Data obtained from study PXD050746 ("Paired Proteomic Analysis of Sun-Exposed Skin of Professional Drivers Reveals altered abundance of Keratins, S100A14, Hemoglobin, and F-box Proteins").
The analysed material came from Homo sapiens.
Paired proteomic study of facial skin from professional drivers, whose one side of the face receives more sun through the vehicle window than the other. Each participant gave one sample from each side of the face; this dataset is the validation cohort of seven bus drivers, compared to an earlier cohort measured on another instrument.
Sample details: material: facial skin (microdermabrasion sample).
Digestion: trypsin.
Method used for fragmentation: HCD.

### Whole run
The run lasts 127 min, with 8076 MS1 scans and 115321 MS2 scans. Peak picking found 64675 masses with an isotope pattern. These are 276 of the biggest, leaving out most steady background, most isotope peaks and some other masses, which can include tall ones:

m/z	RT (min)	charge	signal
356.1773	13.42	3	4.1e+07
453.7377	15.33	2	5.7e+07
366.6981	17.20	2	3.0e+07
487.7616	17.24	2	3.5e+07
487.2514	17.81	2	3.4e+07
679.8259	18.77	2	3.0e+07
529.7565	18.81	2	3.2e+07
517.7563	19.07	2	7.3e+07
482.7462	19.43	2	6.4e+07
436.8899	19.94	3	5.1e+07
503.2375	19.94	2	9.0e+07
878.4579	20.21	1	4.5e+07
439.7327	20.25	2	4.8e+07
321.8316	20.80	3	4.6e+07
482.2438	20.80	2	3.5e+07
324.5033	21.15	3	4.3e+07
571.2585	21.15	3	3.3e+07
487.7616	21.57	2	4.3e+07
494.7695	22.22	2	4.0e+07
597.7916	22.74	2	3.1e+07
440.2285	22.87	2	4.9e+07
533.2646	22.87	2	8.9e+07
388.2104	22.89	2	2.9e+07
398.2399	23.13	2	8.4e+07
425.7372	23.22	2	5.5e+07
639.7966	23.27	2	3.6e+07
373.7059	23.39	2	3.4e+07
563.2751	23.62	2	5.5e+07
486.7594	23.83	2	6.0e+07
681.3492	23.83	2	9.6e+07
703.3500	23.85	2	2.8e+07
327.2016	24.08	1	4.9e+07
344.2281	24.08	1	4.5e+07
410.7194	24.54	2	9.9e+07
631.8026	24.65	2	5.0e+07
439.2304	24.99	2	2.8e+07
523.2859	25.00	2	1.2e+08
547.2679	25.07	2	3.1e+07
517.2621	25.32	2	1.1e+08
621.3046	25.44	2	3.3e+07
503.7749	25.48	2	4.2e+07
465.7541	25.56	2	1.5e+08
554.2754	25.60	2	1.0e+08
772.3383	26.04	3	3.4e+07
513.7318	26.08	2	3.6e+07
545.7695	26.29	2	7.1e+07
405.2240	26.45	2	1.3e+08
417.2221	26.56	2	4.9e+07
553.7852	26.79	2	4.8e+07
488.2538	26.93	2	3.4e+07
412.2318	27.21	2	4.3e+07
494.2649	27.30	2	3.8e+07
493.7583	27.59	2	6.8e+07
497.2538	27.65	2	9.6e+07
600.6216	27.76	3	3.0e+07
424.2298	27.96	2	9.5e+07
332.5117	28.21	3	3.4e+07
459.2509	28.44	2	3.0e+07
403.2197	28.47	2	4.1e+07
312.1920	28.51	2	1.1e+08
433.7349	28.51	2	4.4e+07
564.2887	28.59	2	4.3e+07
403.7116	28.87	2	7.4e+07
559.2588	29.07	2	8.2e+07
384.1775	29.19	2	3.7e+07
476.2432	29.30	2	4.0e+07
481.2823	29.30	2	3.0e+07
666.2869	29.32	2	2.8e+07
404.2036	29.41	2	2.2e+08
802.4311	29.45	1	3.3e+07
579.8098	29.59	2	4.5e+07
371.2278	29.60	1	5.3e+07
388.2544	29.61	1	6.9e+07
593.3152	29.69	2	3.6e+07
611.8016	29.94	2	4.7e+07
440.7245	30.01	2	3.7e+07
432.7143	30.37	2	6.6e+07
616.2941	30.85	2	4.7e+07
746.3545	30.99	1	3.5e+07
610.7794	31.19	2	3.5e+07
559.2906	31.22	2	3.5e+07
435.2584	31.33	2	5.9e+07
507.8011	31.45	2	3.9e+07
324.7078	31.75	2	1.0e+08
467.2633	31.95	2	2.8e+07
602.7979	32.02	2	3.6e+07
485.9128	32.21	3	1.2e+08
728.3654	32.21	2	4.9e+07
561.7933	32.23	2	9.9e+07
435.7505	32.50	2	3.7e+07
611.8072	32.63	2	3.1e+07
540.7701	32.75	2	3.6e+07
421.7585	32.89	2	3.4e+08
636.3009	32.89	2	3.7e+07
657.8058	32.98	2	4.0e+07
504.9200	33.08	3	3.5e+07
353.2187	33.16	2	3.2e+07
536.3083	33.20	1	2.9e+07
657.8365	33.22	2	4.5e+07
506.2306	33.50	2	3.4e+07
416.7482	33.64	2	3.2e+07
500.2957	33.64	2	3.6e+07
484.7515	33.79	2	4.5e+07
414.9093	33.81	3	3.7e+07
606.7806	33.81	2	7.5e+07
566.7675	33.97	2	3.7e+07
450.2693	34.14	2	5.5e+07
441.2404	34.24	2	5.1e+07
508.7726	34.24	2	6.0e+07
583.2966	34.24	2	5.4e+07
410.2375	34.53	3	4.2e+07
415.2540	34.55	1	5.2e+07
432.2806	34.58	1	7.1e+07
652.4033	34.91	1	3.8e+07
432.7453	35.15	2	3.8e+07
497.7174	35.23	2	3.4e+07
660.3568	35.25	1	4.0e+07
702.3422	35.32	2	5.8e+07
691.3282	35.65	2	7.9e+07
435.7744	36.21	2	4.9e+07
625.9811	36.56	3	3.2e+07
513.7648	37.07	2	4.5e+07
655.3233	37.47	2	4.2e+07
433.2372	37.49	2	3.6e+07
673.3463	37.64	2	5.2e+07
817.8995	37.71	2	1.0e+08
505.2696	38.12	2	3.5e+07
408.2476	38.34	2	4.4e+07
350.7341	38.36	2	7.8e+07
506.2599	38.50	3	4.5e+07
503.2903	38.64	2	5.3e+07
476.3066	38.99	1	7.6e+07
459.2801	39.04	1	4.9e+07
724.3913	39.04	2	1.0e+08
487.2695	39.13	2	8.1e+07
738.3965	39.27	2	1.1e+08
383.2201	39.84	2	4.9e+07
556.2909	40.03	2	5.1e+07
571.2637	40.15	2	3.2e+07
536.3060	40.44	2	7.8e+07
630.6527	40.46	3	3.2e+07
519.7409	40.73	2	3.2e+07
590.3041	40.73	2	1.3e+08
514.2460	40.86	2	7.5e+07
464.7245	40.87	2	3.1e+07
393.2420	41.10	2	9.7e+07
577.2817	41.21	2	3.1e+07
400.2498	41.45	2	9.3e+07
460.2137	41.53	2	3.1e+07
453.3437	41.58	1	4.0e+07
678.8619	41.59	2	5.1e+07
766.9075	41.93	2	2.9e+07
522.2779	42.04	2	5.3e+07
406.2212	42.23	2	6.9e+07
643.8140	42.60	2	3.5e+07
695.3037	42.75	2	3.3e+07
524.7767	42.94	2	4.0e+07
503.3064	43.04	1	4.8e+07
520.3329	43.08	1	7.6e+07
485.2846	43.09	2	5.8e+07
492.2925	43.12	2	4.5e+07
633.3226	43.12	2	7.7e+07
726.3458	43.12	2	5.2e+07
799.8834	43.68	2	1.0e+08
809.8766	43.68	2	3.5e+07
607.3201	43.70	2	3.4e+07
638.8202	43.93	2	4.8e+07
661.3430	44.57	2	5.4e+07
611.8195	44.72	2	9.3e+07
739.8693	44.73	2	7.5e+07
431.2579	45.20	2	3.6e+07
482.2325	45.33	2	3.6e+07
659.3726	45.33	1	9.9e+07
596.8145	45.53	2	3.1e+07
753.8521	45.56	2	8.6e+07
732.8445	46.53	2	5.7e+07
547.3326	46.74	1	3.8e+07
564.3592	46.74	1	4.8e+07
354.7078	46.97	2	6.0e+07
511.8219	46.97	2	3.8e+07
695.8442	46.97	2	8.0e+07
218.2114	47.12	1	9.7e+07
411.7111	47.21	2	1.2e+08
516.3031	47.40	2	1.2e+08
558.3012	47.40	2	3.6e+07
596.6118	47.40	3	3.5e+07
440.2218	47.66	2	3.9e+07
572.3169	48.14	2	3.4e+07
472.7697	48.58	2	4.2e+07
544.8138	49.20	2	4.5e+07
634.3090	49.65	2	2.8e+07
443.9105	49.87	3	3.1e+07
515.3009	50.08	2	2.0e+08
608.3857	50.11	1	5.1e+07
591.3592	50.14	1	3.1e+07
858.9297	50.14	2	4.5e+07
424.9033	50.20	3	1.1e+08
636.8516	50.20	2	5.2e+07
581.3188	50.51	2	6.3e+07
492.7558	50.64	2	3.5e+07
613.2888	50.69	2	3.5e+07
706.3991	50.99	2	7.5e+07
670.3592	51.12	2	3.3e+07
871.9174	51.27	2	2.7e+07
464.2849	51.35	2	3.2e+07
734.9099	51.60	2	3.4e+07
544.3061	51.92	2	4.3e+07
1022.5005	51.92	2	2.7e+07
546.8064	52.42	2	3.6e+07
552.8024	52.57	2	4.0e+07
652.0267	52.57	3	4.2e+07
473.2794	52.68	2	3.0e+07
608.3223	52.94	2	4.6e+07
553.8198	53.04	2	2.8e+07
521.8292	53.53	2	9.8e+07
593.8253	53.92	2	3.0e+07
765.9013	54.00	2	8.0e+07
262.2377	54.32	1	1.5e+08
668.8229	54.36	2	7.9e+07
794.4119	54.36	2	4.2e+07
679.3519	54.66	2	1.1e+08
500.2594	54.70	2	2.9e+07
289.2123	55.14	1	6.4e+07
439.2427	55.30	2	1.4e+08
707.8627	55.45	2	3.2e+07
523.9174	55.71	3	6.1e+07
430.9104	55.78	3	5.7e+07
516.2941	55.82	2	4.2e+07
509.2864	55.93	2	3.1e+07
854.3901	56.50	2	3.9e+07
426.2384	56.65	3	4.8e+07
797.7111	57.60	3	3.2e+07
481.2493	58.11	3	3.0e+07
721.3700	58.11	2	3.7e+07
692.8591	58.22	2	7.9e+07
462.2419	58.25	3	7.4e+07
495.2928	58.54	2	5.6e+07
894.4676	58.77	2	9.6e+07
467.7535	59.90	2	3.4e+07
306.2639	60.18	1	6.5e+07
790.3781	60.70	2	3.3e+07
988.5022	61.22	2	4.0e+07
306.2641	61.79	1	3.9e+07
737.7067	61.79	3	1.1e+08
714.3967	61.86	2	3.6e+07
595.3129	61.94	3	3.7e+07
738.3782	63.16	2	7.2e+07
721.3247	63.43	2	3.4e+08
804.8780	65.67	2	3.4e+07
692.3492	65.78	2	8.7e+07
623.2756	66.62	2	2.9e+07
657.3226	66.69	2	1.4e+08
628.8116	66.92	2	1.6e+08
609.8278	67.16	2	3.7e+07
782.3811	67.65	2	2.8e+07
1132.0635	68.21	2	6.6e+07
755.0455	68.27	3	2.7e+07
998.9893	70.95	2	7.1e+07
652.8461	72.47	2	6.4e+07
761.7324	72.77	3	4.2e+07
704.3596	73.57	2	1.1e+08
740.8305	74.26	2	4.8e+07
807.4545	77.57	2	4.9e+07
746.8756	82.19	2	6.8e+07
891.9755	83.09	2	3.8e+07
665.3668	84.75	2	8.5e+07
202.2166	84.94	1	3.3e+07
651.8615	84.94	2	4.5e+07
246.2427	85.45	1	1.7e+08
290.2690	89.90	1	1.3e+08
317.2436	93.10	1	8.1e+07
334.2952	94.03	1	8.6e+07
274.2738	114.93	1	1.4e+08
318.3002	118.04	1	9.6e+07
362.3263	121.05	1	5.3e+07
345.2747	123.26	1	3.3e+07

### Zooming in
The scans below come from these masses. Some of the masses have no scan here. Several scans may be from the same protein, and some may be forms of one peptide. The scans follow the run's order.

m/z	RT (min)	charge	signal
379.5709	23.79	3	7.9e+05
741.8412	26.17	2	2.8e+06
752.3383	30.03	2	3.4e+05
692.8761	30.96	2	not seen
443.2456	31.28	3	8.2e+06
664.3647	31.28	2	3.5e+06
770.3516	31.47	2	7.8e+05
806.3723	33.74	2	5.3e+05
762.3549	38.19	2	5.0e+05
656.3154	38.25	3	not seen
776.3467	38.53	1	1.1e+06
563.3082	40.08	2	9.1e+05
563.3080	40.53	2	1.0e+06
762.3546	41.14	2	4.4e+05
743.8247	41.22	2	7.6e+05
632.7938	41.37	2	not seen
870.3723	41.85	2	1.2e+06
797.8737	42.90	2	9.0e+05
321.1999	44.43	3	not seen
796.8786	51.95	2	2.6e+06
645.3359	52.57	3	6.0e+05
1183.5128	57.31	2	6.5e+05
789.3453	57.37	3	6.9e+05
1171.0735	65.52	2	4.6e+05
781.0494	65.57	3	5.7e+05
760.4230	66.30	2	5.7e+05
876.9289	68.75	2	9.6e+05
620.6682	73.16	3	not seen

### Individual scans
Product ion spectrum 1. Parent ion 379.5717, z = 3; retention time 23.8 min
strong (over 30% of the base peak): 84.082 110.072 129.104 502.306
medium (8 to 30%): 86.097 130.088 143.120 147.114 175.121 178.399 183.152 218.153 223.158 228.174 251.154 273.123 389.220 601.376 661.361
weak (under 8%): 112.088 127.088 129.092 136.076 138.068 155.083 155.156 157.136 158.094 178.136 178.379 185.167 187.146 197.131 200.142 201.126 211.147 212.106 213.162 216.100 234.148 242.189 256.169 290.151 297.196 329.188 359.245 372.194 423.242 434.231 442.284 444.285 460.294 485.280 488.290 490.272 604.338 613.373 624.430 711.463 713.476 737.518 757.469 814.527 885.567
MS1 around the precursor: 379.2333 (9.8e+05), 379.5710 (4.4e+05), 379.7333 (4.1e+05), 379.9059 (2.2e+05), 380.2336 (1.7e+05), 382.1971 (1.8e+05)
Peak assignments: imm. K-NH3 84.082, imm. L/I 86.097, imm. H 110.072, imm. R-NH3 112.088, y(1)-H2O+ 129.104, y(1)-NH3+ 130.088, y(1)+ 147.114, a(2)+ 223.158, y(2)+ 234.148, b(2)+ 251.154, b(4)+ 423.242, internal ATLR 442.284, y(4)+ 444.285, y(6)+ 713.476, y(7)+ 814.527, y(8)+ 885.567
Ranked matches:
1. HLATLRPLSK as its M+1 isotope | 0.85
Source protein: Proactivator polypeptide-like 1 (PSAPL1, Q6NUJ1)

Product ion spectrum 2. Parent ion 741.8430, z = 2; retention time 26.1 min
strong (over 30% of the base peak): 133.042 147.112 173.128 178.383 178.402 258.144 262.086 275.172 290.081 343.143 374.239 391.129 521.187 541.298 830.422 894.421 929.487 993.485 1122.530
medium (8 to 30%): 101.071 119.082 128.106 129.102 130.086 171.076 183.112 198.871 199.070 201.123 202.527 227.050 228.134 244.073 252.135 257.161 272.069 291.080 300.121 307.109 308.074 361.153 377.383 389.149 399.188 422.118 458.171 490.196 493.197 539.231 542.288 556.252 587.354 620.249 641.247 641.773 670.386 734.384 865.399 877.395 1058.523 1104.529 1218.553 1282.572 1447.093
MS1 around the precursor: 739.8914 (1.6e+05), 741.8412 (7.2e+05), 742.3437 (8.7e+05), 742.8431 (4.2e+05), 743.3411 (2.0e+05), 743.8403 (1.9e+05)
Peak assignments: imm. Q 101.071, y(1)-H2O+ 129.102, y(1)-NH3+ 130.086, imm. C(cam) 133.042, y(1)+ 147.112, a(2)+ 173.128, b(2)-H2O+ 183.112, b(2)+ 201.123, y(2)-H2O+ 257.161, y(2)-NH3+ 258.144, y(2)+ 275.172, b(3)-H2O+ 343.143, b(3)+ 361.153, y(3)+ 374.239, internal C(cam)EV 389.149, internal TC(cam)E 391.129, internal C(cam)M(ox)N 422.118, b(4)+ 490.196, internal VC(cam)M(ox)N 521.187, y(5)+ 587.354, y(6)-CH4SO+ 670.386, y(6)+ 734.384, y(7)-CH4SO+ 830.422, y(7)-NH3+ 877.395, y(7)+ 894.421, y(8)-CH4SO+ 929.487, y(8)+ 993.485, y(9)-CH4SO+ 1058.523, y(9)-H2O+ 1104.529, y(9)+ 1122.530, y(10)-CH4SO+ 1218.553, y(10)+ 1282.572
Ranked matches:
1. VTC(cam)EVC(cam)M(ox)NVVQK | 0.99
Source protein: Proactivator polypeptide-like 1 (PSAPL1, Q6NUJ1)

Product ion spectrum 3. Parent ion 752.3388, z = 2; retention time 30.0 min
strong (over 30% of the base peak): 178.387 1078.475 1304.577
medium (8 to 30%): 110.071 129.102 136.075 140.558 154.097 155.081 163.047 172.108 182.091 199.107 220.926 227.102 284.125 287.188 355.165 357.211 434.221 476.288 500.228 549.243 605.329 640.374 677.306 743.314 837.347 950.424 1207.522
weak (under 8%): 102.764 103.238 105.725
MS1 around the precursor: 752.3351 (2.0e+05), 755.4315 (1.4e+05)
Peak assignments: a(2)+ 172.108, b(2)-H2O+ 182.091, internal PEG 284.125, internal APEG 355.165, y(3)+ 434.221, y(4)+ 549.243, y(5)+ 677.306, y(6)+ 837.347, y(7)+ 950.424, y(9)+ 1078.475, y(10)+ 1207.522, y(11)+ 1304.577
Ranked matches:
1. QAPEGALC(cam)QDC(cam)VR | 0.99
Source protein: Proactivator polypeptide-like 1 (PSAPL1, Q6NUJ1)

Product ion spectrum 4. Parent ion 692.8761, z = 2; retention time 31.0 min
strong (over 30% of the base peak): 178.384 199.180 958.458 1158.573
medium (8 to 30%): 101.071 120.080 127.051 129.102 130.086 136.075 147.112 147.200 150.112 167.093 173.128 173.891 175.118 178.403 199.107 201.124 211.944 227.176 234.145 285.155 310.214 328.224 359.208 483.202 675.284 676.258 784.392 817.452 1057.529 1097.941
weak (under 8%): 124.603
Peak assignments: y(1)-H2O+ 129.102, y(1)-NH3+ 130.086, y(1)+ 147.112, internal TV-CO 173.128, a(2)+ 199.180, internal TV 201.124, b(2)+ 227.176, y(2)+ 234.145, b(3)-H2O+ 310.214, b(3)+ 328.224, y(6)+ 784.392, y(8)+ 958.458, y(9)+ 1057.529, y(10)+ 1158.573
Ranked matches:
1. LLTVSSH(cam)NLESK | 0.60
2. LLTVSSHNLE(cam)SK | 0.15
The doubt is over which residue is modified.
Source protein: Proactivator polypeptide-like 1 (PSAPL1, Q6NUJ1), if the peptide is right

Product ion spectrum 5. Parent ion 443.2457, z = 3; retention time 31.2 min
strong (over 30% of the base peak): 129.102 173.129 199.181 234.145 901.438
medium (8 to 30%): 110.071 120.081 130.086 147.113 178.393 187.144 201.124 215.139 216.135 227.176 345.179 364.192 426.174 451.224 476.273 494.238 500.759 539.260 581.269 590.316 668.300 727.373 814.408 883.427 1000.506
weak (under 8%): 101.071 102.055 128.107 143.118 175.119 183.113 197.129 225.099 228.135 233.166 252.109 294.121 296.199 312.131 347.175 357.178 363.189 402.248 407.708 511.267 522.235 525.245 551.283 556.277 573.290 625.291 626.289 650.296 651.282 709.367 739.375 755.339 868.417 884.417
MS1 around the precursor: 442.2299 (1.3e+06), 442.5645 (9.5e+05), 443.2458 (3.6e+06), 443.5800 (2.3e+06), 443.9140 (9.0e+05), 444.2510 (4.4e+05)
Peak assignments: imm. E 102.055, imm. H 110.071, y(1)-H2O+ 129.102, y(1)-NH3+ 130.086, y(1)+ 147.113, internal TV-CO 173.129, internal TV-H2O 183.113, internal LT-CO 187.144, internal LT-H2O 197.129, a(2)+ 199.181, internal TV 201.124, internal LT 215.139, y(2)-H2O+ 216.135, internal SH 225.099, b(2)+ 227.176, internal NL 228.135, y(2)+ 234.145, internal HN 252.109, internal SSH-H2O 294.121, internal SSH 312.131, y(3)-H2O+ 345.179, internal NLE 357.178, y(3)+ 363.189, y(6)++ 364.192, y(7)++ 407.708, internal SSHN 426.174, y(8)++ 451.224, y(4)+ 476.273, internal HNLE 494.238, y(9)++ 500.759, y(10)++ 551.283, y(5)-NH3+ 573.290, y(5)+ 590.316, y(6)-H2O+ 709.367, y(6)+ 727.373, y(7)+ 814.408, y(8)-H2O+ 883.427, y(8)-NH3+ 884.417, y(8)+ 901.438, y(9)+ 1000.506
Ranked matches:
1. LLTVSSHNLESK | 0.99
Source protein: Proactivator polypeptide-like 1 (PSAPL1, Q6NUJ1)

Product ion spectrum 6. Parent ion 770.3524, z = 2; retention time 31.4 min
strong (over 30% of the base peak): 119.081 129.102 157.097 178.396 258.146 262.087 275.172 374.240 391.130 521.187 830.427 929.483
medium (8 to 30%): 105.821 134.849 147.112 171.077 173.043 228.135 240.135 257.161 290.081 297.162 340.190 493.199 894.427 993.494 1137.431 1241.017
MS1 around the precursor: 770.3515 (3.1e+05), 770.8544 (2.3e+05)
Compared with scan 2, the neutral mass is about 57.02 Da heavier. The peaks in common include scan 2's y(1)+, y(2)+, y(3)+, y(7)+ and y(8)+. Moved by the same mass: scan 2's b(2)+ to 258.146 (b(3)+ here).
Peak assignments: a(2)+ 129.102, y(1)+ 147.112, b(2)+ 157.097, b(3)-H2O+ 240.135, y(2)-H2O+ 257.161, b(3)+ 258.146, y(2)+ 275.172, y(3)+ 374.240, internal TC(cam)E 391.130, internal VC(cam)M(ox)N 521.187, y(7)-CH4SO+ 830.427, y(7)+ 894.427, y(8)-CH4SO+ 929.483, y(8)+ 993.494
Ranked matches:
1. GVTC(cam)EVC(cam)M(ox)NVVQK | 0.99
Source protein: Proactivator polypeptide-like 1 (PSAPL1, Q6NUJ1)

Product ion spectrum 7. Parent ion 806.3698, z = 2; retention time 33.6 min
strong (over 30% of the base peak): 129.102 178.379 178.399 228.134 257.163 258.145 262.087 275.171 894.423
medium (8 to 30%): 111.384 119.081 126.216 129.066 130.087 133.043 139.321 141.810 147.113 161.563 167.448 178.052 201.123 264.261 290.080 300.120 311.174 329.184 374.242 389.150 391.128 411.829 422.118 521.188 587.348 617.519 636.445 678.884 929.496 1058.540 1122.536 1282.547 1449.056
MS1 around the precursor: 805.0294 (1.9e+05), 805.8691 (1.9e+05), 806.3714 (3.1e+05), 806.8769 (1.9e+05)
Peak assignments: b(2)+ 129.066, y(1)-H2O+ 129.102, y(1)-NH3+ 130.087, imm. C(cam) 133.043, y(1)+ 147.113, b(3)+ 228.134, y(2)-H2O+ 257.163, y(2)-NH3+ 258.145, y(2)+ 275.171, b(4)-H2O+ 311.174, b(4)+ 329.184, y(3)+ 374.242, internal C(cam)EV 389.150, internal TC(cam)E 391.128, internal C(cam)M(ox)N 422.118, internal VC(cam)M(ox)N 521.188, y(5)+ 587.348, y(7)+ 894.423, y(9)+ 1122.536, y(10)+ 1282.547
Ranked matches:
1. AGVTC(cam)EVC(cam)M(ox)NVVQK as its M+1 isotope | 0.99
Source protein: Proactivator polypeptide-like 1 (PSAPL1, Q6NUJ1)

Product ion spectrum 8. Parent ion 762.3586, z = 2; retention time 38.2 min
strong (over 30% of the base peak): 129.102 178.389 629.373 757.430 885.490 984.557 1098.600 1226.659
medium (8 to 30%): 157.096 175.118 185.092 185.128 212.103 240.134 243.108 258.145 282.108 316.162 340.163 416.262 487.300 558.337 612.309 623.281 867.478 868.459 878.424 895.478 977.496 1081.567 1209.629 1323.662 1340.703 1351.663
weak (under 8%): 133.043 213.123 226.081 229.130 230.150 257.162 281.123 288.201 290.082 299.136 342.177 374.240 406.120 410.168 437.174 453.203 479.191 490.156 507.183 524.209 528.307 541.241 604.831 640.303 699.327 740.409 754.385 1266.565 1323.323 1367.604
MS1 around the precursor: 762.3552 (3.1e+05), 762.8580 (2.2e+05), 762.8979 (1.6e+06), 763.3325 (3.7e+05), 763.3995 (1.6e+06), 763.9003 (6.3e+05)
Compared with scan 6, this peptide measures about 15.99 Da lighter. The peaks in common include scan 6's b(2)+, b(3)+ and y(3)+. Moved by the same mass: scan 6's y(7)+ to 878.424, y(8)+ to 977.496.
Peak assignments: a(2)+ 129.102, imm. C(cam) 133.043, b(2)+ 157.096, a(3)+ 230.150, b(3)-H2O+ 240.134, y(2)-H2O+ 257.162, b(3)+ 258.145, y(3)+ 374.240, y(7)+ 878.424, y(8)+ 977.496, y(10)+ 1266.565, y(11)+ 1367.604
Ranked matches:
1. GVTC(cam)EVC(cam)MNVVQK | 0.60
Source protein: Proactivator polypeptide-like 1 (PSAPL1, Q6NUJ1), if the peptide is right

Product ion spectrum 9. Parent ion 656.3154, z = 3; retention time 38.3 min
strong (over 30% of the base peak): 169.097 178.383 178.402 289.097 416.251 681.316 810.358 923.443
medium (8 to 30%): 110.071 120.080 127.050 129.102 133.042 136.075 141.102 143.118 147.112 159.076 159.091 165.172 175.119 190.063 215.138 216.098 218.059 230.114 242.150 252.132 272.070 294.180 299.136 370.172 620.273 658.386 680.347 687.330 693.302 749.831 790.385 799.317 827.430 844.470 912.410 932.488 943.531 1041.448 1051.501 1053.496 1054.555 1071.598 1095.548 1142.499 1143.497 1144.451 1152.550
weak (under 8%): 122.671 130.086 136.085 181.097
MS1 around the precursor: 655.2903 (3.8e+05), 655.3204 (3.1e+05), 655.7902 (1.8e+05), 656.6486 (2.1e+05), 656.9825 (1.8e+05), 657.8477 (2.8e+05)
Peak assignments: y(1)-H2O+ 129.102, y(1)-NH3+ 130.086, a(1)+ 133.042, imm. Y 136.075, y(1)+ 147.112, imm. W 159.091, a(2)+ 190.063, b(2)+ 218.059, b(3)+ 289.097, y(4)+ 416.251, y(6)+ 658.386, y(12)++ 680.347, y(14)++ 790.385, y(7)-NH3+ 827.430, y(7)+ 844.470, y(8)+ 943.531, y(10)-NH3+ 1054.555, y(10)+ 1071.598
Ranked matches:
1. C(cam)GAVGYC(cam)QGAVWNKPTAK | 0.99
Source protein: Proactivator polypeptide-like 1 (PSAPL1, Q6NUJ1)

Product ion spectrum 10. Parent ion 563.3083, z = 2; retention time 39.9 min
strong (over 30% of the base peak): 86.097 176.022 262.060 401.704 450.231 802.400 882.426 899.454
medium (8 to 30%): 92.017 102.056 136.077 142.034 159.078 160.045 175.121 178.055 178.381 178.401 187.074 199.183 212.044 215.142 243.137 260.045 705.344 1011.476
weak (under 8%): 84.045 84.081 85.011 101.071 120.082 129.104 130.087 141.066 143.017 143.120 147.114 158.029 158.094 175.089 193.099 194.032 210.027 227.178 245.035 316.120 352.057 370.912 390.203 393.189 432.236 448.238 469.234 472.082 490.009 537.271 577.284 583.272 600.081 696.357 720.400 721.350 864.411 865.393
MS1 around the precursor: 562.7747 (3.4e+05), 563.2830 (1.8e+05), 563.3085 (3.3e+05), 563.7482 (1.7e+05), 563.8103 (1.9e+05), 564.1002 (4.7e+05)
Peak assignments: imm. E-H2O 84.045, imm. L/I 86.097, imm. Q 101.071, imm. E 102.056, y(1)-NH3+ 158.094, y(1)+ 175.121, a(2)+ 199.183, internal EL-CO 215.142, b(2)+ 227.178, internal EL 243.137, y(6)-NH3++ 393.189, y(6)++ 401.704, y(3)+ 448.238, y(7)++ 450.231, y(4)+ 577.284, y(5)+ 705.344, y(6)+ 802.400, y(7)-NH3+ 882.426, y(7)+ 899.454
Ranked matches:
1. LLPPQELC(cam)R | 0.99
Source protein: Proactivator polypeptide-like 1 (PSAPL1, Q6NUJ1)

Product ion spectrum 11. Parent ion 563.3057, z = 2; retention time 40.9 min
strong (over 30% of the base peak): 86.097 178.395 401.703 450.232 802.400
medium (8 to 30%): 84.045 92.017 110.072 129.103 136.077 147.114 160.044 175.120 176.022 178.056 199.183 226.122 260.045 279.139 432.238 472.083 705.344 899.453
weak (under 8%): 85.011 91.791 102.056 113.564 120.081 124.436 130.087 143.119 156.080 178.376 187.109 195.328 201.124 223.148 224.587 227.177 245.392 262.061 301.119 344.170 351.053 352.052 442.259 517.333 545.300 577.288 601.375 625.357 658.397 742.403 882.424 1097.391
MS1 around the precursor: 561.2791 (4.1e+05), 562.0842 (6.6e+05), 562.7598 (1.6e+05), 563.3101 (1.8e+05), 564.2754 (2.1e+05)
Same precursor as scan 10. The peaks in common include scan 10's b(2)+, y(1)+, y(4)+, y(5)+, y(6)+, y(6)++, y(7)+ and y(7)++.
Peak assignments: imm. E-H2O 84.045, imm. L/I 86.097, imm. E 102.056, y(1)+ 175.120, a(2)+ 199.183, internal PQ 226.122, b(2)+ 227.177, y(5)-H2O++ 344.170, y(6)++ 401.703, y(7)++ 450.232, y(4)+ 577.288, y(5)+ 705.344, y(6)+ 802.400, y(7)-NH3+ 882.424, y(7)+ 899.453
Ranked matches:
1. LLPPQELC(cam)R | 0.95
Source protein: Proactivator polypeptide-like 1 (PSAPL1, Q6NUJ1)

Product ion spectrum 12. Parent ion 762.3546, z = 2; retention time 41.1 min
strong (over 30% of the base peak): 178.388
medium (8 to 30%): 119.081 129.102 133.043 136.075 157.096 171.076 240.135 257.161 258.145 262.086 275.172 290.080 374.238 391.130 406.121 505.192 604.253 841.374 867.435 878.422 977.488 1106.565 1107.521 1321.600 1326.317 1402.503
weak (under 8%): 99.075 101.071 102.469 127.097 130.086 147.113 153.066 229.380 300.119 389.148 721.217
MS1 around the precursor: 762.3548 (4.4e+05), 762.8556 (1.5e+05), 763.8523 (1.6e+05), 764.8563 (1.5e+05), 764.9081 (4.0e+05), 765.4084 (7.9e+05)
Relative to scan 6, this peptide measures about 16.00 Da lighter. Shared peaks include that scan's b(2)+, b(3)+, y(1)+, y(2)+ and y(3)+. Moved by the same mass: scan 6's y(7)+ to 878.422, y(8)+ to 977.488.
Peak assignments: imm. Q 101.071, a(2)+ 129.102, y(1)-NH3+ 130.086, imm. C(cam) 133.043, y(1)+ 147.113, b(2)+ 157.096, b(3)-H2O+ 240.135, y(2)-H2O+ 257.161, b(3)+ 258.145, y(2)+ 275.172, y(3)+ 374.238, internal C(cam)EV 389.148, internal TC(cam)E 391.130, internal C(cam)MN 406.121, internal VC(cam)MN 505.192, y(7)+ 878.422, y(8)+ 977.488
Ranked matches:
1. GVTC(cam)EVC(cam)MNVVQK | 0.99
Source protein: Proactivator polypeptide-like 1 (PSAPL1, Q6NUJ1)

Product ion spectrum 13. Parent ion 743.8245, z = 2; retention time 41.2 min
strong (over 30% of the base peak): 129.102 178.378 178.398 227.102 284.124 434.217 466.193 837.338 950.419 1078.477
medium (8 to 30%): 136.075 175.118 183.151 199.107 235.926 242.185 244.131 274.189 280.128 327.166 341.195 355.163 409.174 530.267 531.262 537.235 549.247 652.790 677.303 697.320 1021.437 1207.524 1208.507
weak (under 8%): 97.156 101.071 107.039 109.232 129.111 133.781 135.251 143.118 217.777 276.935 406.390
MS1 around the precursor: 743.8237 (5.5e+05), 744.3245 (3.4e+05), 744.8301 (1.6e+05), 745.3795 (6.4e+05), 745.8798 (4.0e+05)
Relative to scan 3, this peptide measures about 17.03 Da lighter. Shared peaks include scan 3's y(3)+, y(4)+, y(5)+, y(6)+, y(7)+, y(9)+ and y(10)+.
Peak assignments: imm. Q 101.071, y(1)+ 175.118, internal PE-CO 199.107, internal PE 227.102, y(2)+ 274.189, b(3)+ 280.128, internal PEG 284.124, internal APEG 355.163, b(4)+ 409.174, y(3)+ 434.217, b(5)+ 466.193, b(6)+ 537.235, y(4)+ 549.247, y(11)++ 652.790, y(5)+ 677.303, y(6)+ 837.338, y(7)+ 950.419, y(8)+ 1021.437, y(9)+ 1078.477, y(10)+ 1207.524
Ranked matches:
1. (pyro)-QAPEGALC(cam)QDC(cam)VR | 0.99
Source protein: Proactivator polypeptide-like 1 (PSAPL1, Q6NUJ1)

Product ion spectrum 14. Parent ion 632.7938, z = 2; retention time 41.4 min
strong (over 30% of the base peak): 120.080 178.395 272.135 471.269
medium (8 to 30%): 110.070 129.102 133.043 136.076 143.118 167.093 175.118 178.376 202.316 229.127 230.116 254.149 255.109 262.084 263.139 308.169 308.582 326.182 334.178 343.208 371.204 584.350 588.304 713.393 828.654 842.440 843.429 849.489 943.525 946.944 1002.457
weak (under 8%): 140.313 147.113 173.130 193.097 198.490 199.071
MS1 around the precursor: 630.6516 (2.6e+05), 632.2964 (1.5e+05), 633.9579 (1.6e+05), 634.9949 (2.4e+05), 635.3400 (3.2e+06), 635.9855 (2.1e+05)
Peak assignments: imm. F 120.080, imm. C(cam) 133.043, y(1)+ 175.118, y(2)-NH3+ 229.127, y(3)-NH3+ 326.182, y(3)+ 343.208, y(5)+ 471.269, y(6)+ 584.350, y(7)+ 713.393, y(8)+ 842.440, y(9)+ 1002.457
Ranked matches:
1. GGFC(cam)EELGAPAR as its M+1 isotope | 0.99
Source protein: Proactivator polypeptide-like 1 (PSAPL1, Q6NUJ1)

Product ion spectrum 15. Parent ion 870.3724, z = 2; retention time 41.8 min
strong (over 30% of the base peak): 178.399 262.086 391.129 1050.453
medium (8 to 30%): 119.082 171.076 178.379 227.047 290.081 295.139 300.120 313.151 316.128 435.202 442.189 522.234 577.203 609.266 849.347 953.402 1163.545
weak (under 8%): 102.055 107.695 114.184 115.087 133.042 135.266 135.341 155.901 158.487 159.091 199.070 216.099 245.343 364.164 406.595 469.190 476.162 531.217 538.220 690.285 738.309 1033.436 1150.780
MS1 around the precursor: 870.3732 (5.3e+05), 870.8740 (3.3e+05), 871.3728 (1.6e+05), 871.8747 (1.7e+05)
Peak assignments: imm. E 102.055, imm. C(cam) 133.042, imm. W 159.091, internal SQ 216.099, b(2)+ 262.086, internal C(cam)E 290.081, internal PSQ-H2O 295.139, internal PSQ 313.151, internal EW 316.128, y(3)+ 364.164, b(3)+ 391.129, y(4)+ 435.202, internal C(cam)EW 476.162, y(5)+ 522.234, b(4)+ 577.203, y(6)+ 609.266, b(5)+ 690.285, y(7)+ 738.309, y(8)-NH3+ 849.347, y(9)+ 953.402, y(10)+ 1050.453, y(11)+ 1163.545
Ranked matches:
1. TC(cam)EWLPSQESSAGC(cam)K | 0.99
Source protein: Proactivator polypeptide-like 1 (PSAPL1, Q6NUJ1)

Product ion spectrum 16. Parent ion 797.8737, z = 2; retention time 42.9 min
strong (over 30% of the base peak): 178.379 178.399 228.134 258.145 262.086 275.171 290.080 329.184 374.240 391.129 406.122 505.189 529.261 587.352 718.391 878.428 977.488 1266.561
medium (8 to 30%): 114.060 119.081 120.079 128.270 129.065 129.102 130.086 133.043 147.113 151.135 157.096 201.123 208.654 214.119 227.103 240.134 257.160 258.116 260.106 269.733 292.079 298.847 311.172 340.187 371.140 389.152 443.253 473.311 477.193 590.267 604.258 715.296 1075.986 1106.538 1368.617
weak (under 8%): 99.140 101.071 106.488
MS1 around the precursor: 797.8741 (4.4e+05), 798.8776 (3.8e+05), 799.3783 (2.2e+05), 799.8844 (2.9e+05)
Relative to scan 12, this peptide measures about 71.04 Da heavier. Recurring here: that scan's y(1)+, y(2)+, y(3)+, y(7)+ and y(8)+. Moved by the same mass: scan 12's b(2)+ to 228.134 (b(3)+ here), b(3)+ to 329.184 (b(4)+ here).
Peak assignments: a(2)+ 101.071, b(2)+ 129.065, y(1)-H2O+ 129.102, y(1)-NH3+ 130.086, imm. C(cam) 133.043, y(1)+ 147.113, b(3)+ 228.134, y(2)-H2O+ 257.160, y(2)-NH3+ 258.145, y(2)+ 275.171, b(4)-H2O+ 311.172, b(4)+ 329.184, y(3)+ 374.240, internal TC(cam)E 391.129, internal C(cam)MN 406.122, y(4)+ 473.311, internal VC(cam)MN 505.189, y(5)+ 587.352, y(6)+ 718.391, y(7)+ 878.428, y(8)+ 977.488, y(9)+ 1106.538, y(10)+ 1266.561
Ranked matches:
1. AGVTC(cam)EVC(cam)MNVVQK | 0.99
Source protein: Proactivator polypeptide-like 1 (PSAPL1, Q6NUJ1)

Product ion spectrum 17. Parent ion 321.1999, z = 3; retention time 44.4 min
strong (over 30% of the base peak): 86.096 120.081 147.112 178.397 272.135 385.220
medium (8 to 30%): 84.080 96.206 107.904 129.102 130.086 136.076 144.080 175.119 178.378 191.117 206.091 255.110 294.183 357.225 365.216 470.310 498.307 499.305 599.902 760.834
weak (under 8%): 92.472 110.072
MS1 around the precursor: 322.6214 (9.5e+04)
Peak assignments: imm. K-NH3 84.080, imm. L/I 86.096, imm. F 120.081, y(1)-H2O+ 129.102, y(1)-NH3+ 130.086, y(1)+ 147.112, b(2)-NH3+ 255.110, b(2)+ 272.135, y(2)+ 294.183, a(3)+ 357.225, y(3)+ 365.216, b(3)+ 385.220, a(4)+ 470.310, b(4)+ 498.307
Ranked matches:
1. RDILVAFK | 0.99
Source protein: Proactivator polypeptide-like 1 (PSAPL1, Q6NUJ1)

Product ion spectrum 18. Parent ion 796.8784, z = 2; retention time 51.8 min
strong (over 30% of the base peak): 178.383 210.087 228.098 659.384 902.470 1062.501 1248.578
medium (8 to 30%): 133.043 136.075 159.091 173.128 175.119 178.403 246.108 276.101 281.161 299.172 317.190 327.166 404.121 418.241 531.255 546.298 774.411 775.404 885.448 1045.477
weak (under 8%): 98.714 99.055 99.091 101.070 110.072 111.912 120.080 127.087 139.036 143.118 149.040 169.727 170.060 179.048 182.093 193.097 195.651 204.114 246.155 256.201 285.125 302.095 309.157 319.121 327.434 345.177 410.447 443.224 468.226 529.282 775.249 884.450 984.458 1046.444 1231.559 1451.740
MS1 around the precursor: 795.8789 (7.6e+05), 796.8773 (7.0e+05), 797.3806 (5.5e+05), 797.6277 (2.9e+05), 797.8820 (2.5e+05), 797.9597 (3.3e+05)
Peak assignments: imm. Q 101.070, imm. C(cam) 133.043, imm. W 159.091, y(1)+ 175.119, b(3)-H2O+ 228.098, b(3)+ 246.108, y(2)+ 246.155, y(3)+ 317.190, b(4)-H2O+ 327.166, b(4)+ 345.177, internal C(cam)QD 404.121, y(4)+ 418.241, y(8)-NH3++ 443.224, b(5)+ 531.255, y(5)+ 546.298, y(6)+ 659.384, y(7)+ 774.411, y(8)-H2O+ 884.450, y(8)-NH3+ 885.448, y(8)+ 902.470, y(9)-NH3+ 1045.477, y(9)+ 1062.501, y(10)-NH3+ 1231.559, y(10)+ 1248.578
Ranked matches:
1. GSTVWC(cam)QDLQTAAR | 0.99
Source protein: Proactivator polypeptide-like 1 (PSAPL1, Q6NUJ1)

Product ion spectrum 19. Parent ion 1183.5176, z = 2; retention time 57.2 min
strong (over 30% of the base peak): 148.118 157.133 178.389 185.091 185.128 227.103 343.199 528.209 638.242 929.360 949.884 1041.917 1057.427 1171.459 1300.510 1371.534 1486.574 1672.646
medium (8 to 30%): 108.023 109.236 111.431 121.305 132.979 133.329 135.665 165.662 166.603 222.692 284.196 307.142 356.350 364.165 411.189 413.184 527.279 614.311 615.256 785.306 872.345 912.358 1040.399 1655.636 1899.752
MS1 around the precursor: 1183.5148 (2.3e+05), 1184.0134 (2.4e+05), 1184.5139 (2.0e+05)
Peak assignments: a(2)+ 157.133, internal PS 185.091, b(2)+ 185.128, internal PE 227.103, b(3)+ 284.196, y(2)+ 307.142, y(3)+ 364.165, internal PSPE 411.189, internal PEW 413.184, internal PEWD 528.209, y(5)+ 638.242, y(6)+ 785.306, y(7)+ 872.345, y(8)+ 929.360, y(16)++ 949.884, y(9)-NH3+ 1040.399, y(18)++ 1041.917, y(9)+ 1057.427, y(10)+ 1171.459, y(11)+ 1300.510, y(12)+ 1371.534, y(13)+ 1486.574, y(14)-NH3+ 1655.636, y(14)+ 1672.646
Ranked matches:
1. AIVPSPEWDAENQGSFC(cam)NGC(cam)K | 0.99
Source protein: Proactivator polypeptide-like 1 (PSAPL1, Q6NUJ1)

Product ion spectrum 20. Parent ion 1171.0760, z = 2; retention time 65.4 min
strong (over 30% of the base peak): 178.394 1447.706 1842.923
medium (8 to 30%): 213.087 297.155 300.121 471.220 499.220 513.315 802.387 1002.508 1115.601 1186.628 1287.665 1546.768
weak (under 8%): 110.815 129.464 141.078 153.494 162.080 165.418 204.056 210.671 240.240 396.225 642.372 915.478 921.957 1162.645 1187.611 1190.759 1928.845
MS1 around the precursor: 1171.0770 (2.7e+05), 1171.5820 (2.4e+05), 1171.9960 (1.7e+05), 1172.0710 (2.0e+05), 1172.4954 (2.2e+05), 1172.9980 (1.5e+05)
Peak assignments: internal PD 213.087, internal PAQ 297.155, internal PDS 300.121, internal PAQV 396.225, a(6)+ 471.220, b(6)+ 499.220, y(4)+ 513.315, y(6)+ 802.387, y(7)+ 915.478, y(16)++ 921.957, y(8)+ 1002.508, y(9)+ 1115.601, y(10)+ 1186.628, y(11)+ 1287.665, y(12)+ 1447.706, y(13)+ 1546.768, y(16)+ 1842.923
Ranked matches:
1. GAPDSAPAQVC(cam)TALSLC(cam)EPLQR | 0.90
Source protein: Proactivator polypeptide-like 1 (PSAPL1, Q6NUJ1)

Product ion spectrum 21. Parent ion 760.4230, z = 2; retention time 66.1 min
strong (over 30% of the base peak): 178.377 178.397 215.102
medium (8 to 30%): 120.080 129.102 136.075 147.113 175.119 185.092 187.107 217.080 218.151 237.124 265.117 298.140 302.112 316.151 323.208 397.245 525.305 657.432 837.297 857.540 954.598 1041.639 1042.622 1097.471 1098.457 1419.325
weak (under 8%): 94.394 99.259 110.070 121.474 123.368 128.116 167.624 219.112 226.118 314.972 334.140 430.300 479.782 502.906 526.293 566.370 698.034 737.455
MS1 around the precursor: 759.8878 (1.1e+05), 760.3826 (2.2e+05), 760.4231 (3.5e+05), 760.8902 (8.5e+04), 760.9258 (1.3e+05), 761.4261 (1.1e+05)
Peak assignments: y(1)-H2O+ 129.102, imm. Y 136.075, y(1)+ 147.113, a(2)+ 187.107, b(2)+ 215.102, y(2)+ 218.151, b(3)-H2O+ 298.140, b(3)+ 316.151, internal PSLV 397.245, y(4)+ 430.300, internal PSLVQ 525.305, y(6)+ 657.432, y(8)+ 857.540, y(9)+ 954.598, y(10)+ 1041.639
Ranked matches:
1. VDTYSPSLVQLVAK | 0.99
Source protein: Proactivator polypeptide-like 1 (PSAPL1, Q6NUJ1)

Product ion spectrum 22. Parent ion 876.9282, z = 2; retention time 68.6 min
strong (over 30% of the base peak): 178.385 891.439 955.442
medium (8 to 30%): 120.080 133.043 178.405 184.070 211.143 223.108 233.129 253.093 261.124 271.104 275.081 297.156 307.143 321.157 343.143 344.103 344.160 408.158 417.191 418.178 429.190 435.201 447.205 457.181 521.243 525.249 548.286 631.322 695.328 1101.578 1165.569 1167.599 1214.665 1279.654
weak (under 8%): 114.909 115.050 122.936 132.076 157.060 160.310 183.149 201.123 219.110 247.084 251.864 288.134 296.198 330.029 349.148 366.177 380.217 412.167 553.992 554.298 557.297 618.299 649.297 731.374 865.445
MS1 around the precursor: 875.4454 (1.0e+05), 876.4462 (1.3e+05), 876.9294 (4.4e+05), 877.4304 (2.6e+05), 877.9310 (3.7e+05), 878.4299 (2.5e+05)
Peak assignments: b(2)+ 115.050, imm. C(cam) 133.043, a(3)+ 247.084, b(3)+ 275.081, y(2)+ 307.143, b(4)-H2O+ 344.103, internal PYM(ox) 408.158, y(3)-H2O+ 417.191, y(3)-NH3+ 418.178, y(3)+ 435.201, b(5)-H2O+ 457.181, internal LPYM(ox) 521.243, y(4)+ 548.286, internal PLPYM(ox) 618.299, y(10)-NH3++ 631.322, internal PYM(ox)IQ 649.297, y(5)+ 695.328, y(12)-NH3++ 731.374, y(7)-CH4SO+ 891.439, y(7)+ 955.442, y(9)-CH4SO+ 1101.578, y(9)+ 1165.569, y(10)-CH4SO+ 1214.665
Ranked matches:
1. GGC(cam)SILPLPYM(ox)IQC(cam)K | 0.99
Source protein: Proactivator polypeptide-like 1 (PSAPL1, Q6NUJ1)

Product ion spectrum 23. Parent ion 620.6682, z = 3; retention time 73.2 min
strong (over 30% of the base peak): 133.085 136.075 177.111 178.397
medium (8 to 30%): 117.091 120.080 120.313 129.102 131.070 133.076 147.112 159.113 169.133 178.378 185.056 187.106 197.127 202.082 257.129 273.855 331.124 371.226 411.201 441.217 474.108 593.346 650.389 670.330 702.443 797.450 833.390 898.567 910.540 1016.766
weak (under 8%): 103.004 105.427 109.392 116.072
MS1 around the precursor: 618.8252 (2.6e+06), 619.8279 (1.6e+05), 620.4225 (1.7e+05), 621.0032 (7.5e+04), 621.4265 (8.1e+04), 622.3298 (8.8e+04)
Peak assignments: imm. F 120.080, y(1)-H2O+ 129.102, imm. Y 136.075, y(1)+ 147.112, b(3)+ 441.217, b(5)+ 670.330, y(6)+ 702.443, b(6)+ 833.390, y(8)+ 898.567
Ranked matches:
1. (cam)-HFVTQYEPVLIESLK | 0.30
2. H(cam)FVTQYEPVLIESLK | 0.05
The doubt is over which residue is modified.
Source protein: Proactivator polypeptide-like 1 (PSAPL1, Q6NUJ1), if the peptide is right

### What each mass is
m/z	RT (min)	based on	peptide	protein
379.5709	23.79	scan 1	HLATLRPLSK as its M+1 isotope	PSAPL1
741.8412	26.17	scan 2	VTC(cam)EVC(cam)M(ox)NVVQK	PSAPL1
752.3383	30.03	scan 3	QAPEGALC(cam)QDC(cam)VR	PSAPL1
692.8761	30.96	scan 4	LLTVSSH(cam)NLESK (uncertain)	PSAPL1, if the peptide is right
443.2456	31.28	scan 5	LLTVSSHNLESK	PSAPL1
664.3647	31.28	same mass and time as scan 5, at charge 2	LLTVSSHNLESK	PSAPL1
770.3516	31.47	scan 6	GVTC(cam)EVC(cam)M(ox)NVVQK	PSAPL1
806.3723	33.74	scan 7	AGVTC(cam)EVC(cam)M(ox)NVVQK as its M+1 isotope	PSAPL1
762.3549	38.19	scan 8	GVTC(cam)EVC(cam)MNVVQK (uncertain)	PSAPL1, if the peptide is right
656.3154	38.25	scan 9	C(cam)GAVGYC(cam)QGAVWNKPTAK	PSAPL1
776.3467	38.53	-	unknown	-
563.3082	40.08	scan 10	LLPPQELC(cam)R	PSAPL1
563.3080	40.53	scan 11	LLPPQELC(cam)R	PSAPL1
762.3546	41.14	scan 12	GVTC(cam)EVC(cam)MNVVQK	PSAPL1
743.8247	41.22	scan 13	(pyro)-QAPEGALC(cam)QDC(cam)VR	PSAPL1
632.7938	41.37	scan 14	GGFC(cam)EELGAPAR as its M+1 isotope	PSAPL1
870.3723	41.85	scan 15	TC(cam)EWLPSQESSAGC(cam)K	PSAPL1
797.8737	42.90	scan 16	AGVTC(cam)EVC(cam)MNVVQK	PSAPL1
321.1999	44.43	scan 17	RDILVAFK	PSAPL1
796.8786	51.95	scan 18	GSTVWC(cam)QDLQTAAR	PSAPL1
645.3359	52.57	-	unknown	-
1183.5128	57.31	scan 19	AIVPSPEWDAENQGSFC(cam)NGC(cam)K	PSAPL1
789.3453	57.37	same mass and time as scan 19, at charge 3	AIVPSPEWDAENQGSFC(cam)NGC(cam)K	PSAPL1
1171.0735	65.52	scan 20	GAPDSAPAQVC(cam)TALSLC(cam)EPLQR	PSAPL1
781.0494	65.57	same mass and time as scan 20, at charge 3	GAPDSAPAQVC(cam)TALSLC(cam)EPLQR	PSAPL1
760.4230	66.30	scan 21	VDTYSPSLVQLVAK	PSAPL1
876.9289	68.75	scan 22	GGC(cam)SILPLPYM(ox)IQC(cam)K	PSAPL1
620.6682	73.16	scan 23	(cam)-HFVTQYEPVLIESLK (only a guess)	PSAPL1, if the peptide is right

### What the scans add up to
- Scans 1, 2, 3, 5, 6, 7, 9, 10, 11, 12, 13, 14, 15, 16, 17, 18, 19, 20, 21 and 22: 16 peptides of Proactivator polypeptide-like 1 (PSAPL1, Q6NUJ1). These scans cover residues 29-60, 94-108, 124-155, 177-189, 241-249, 251-262, 290-303, 340-353, 380-400, 402-413 and 417-439 of its 521 residues. Scans 4, 8 and 23 may belong here too.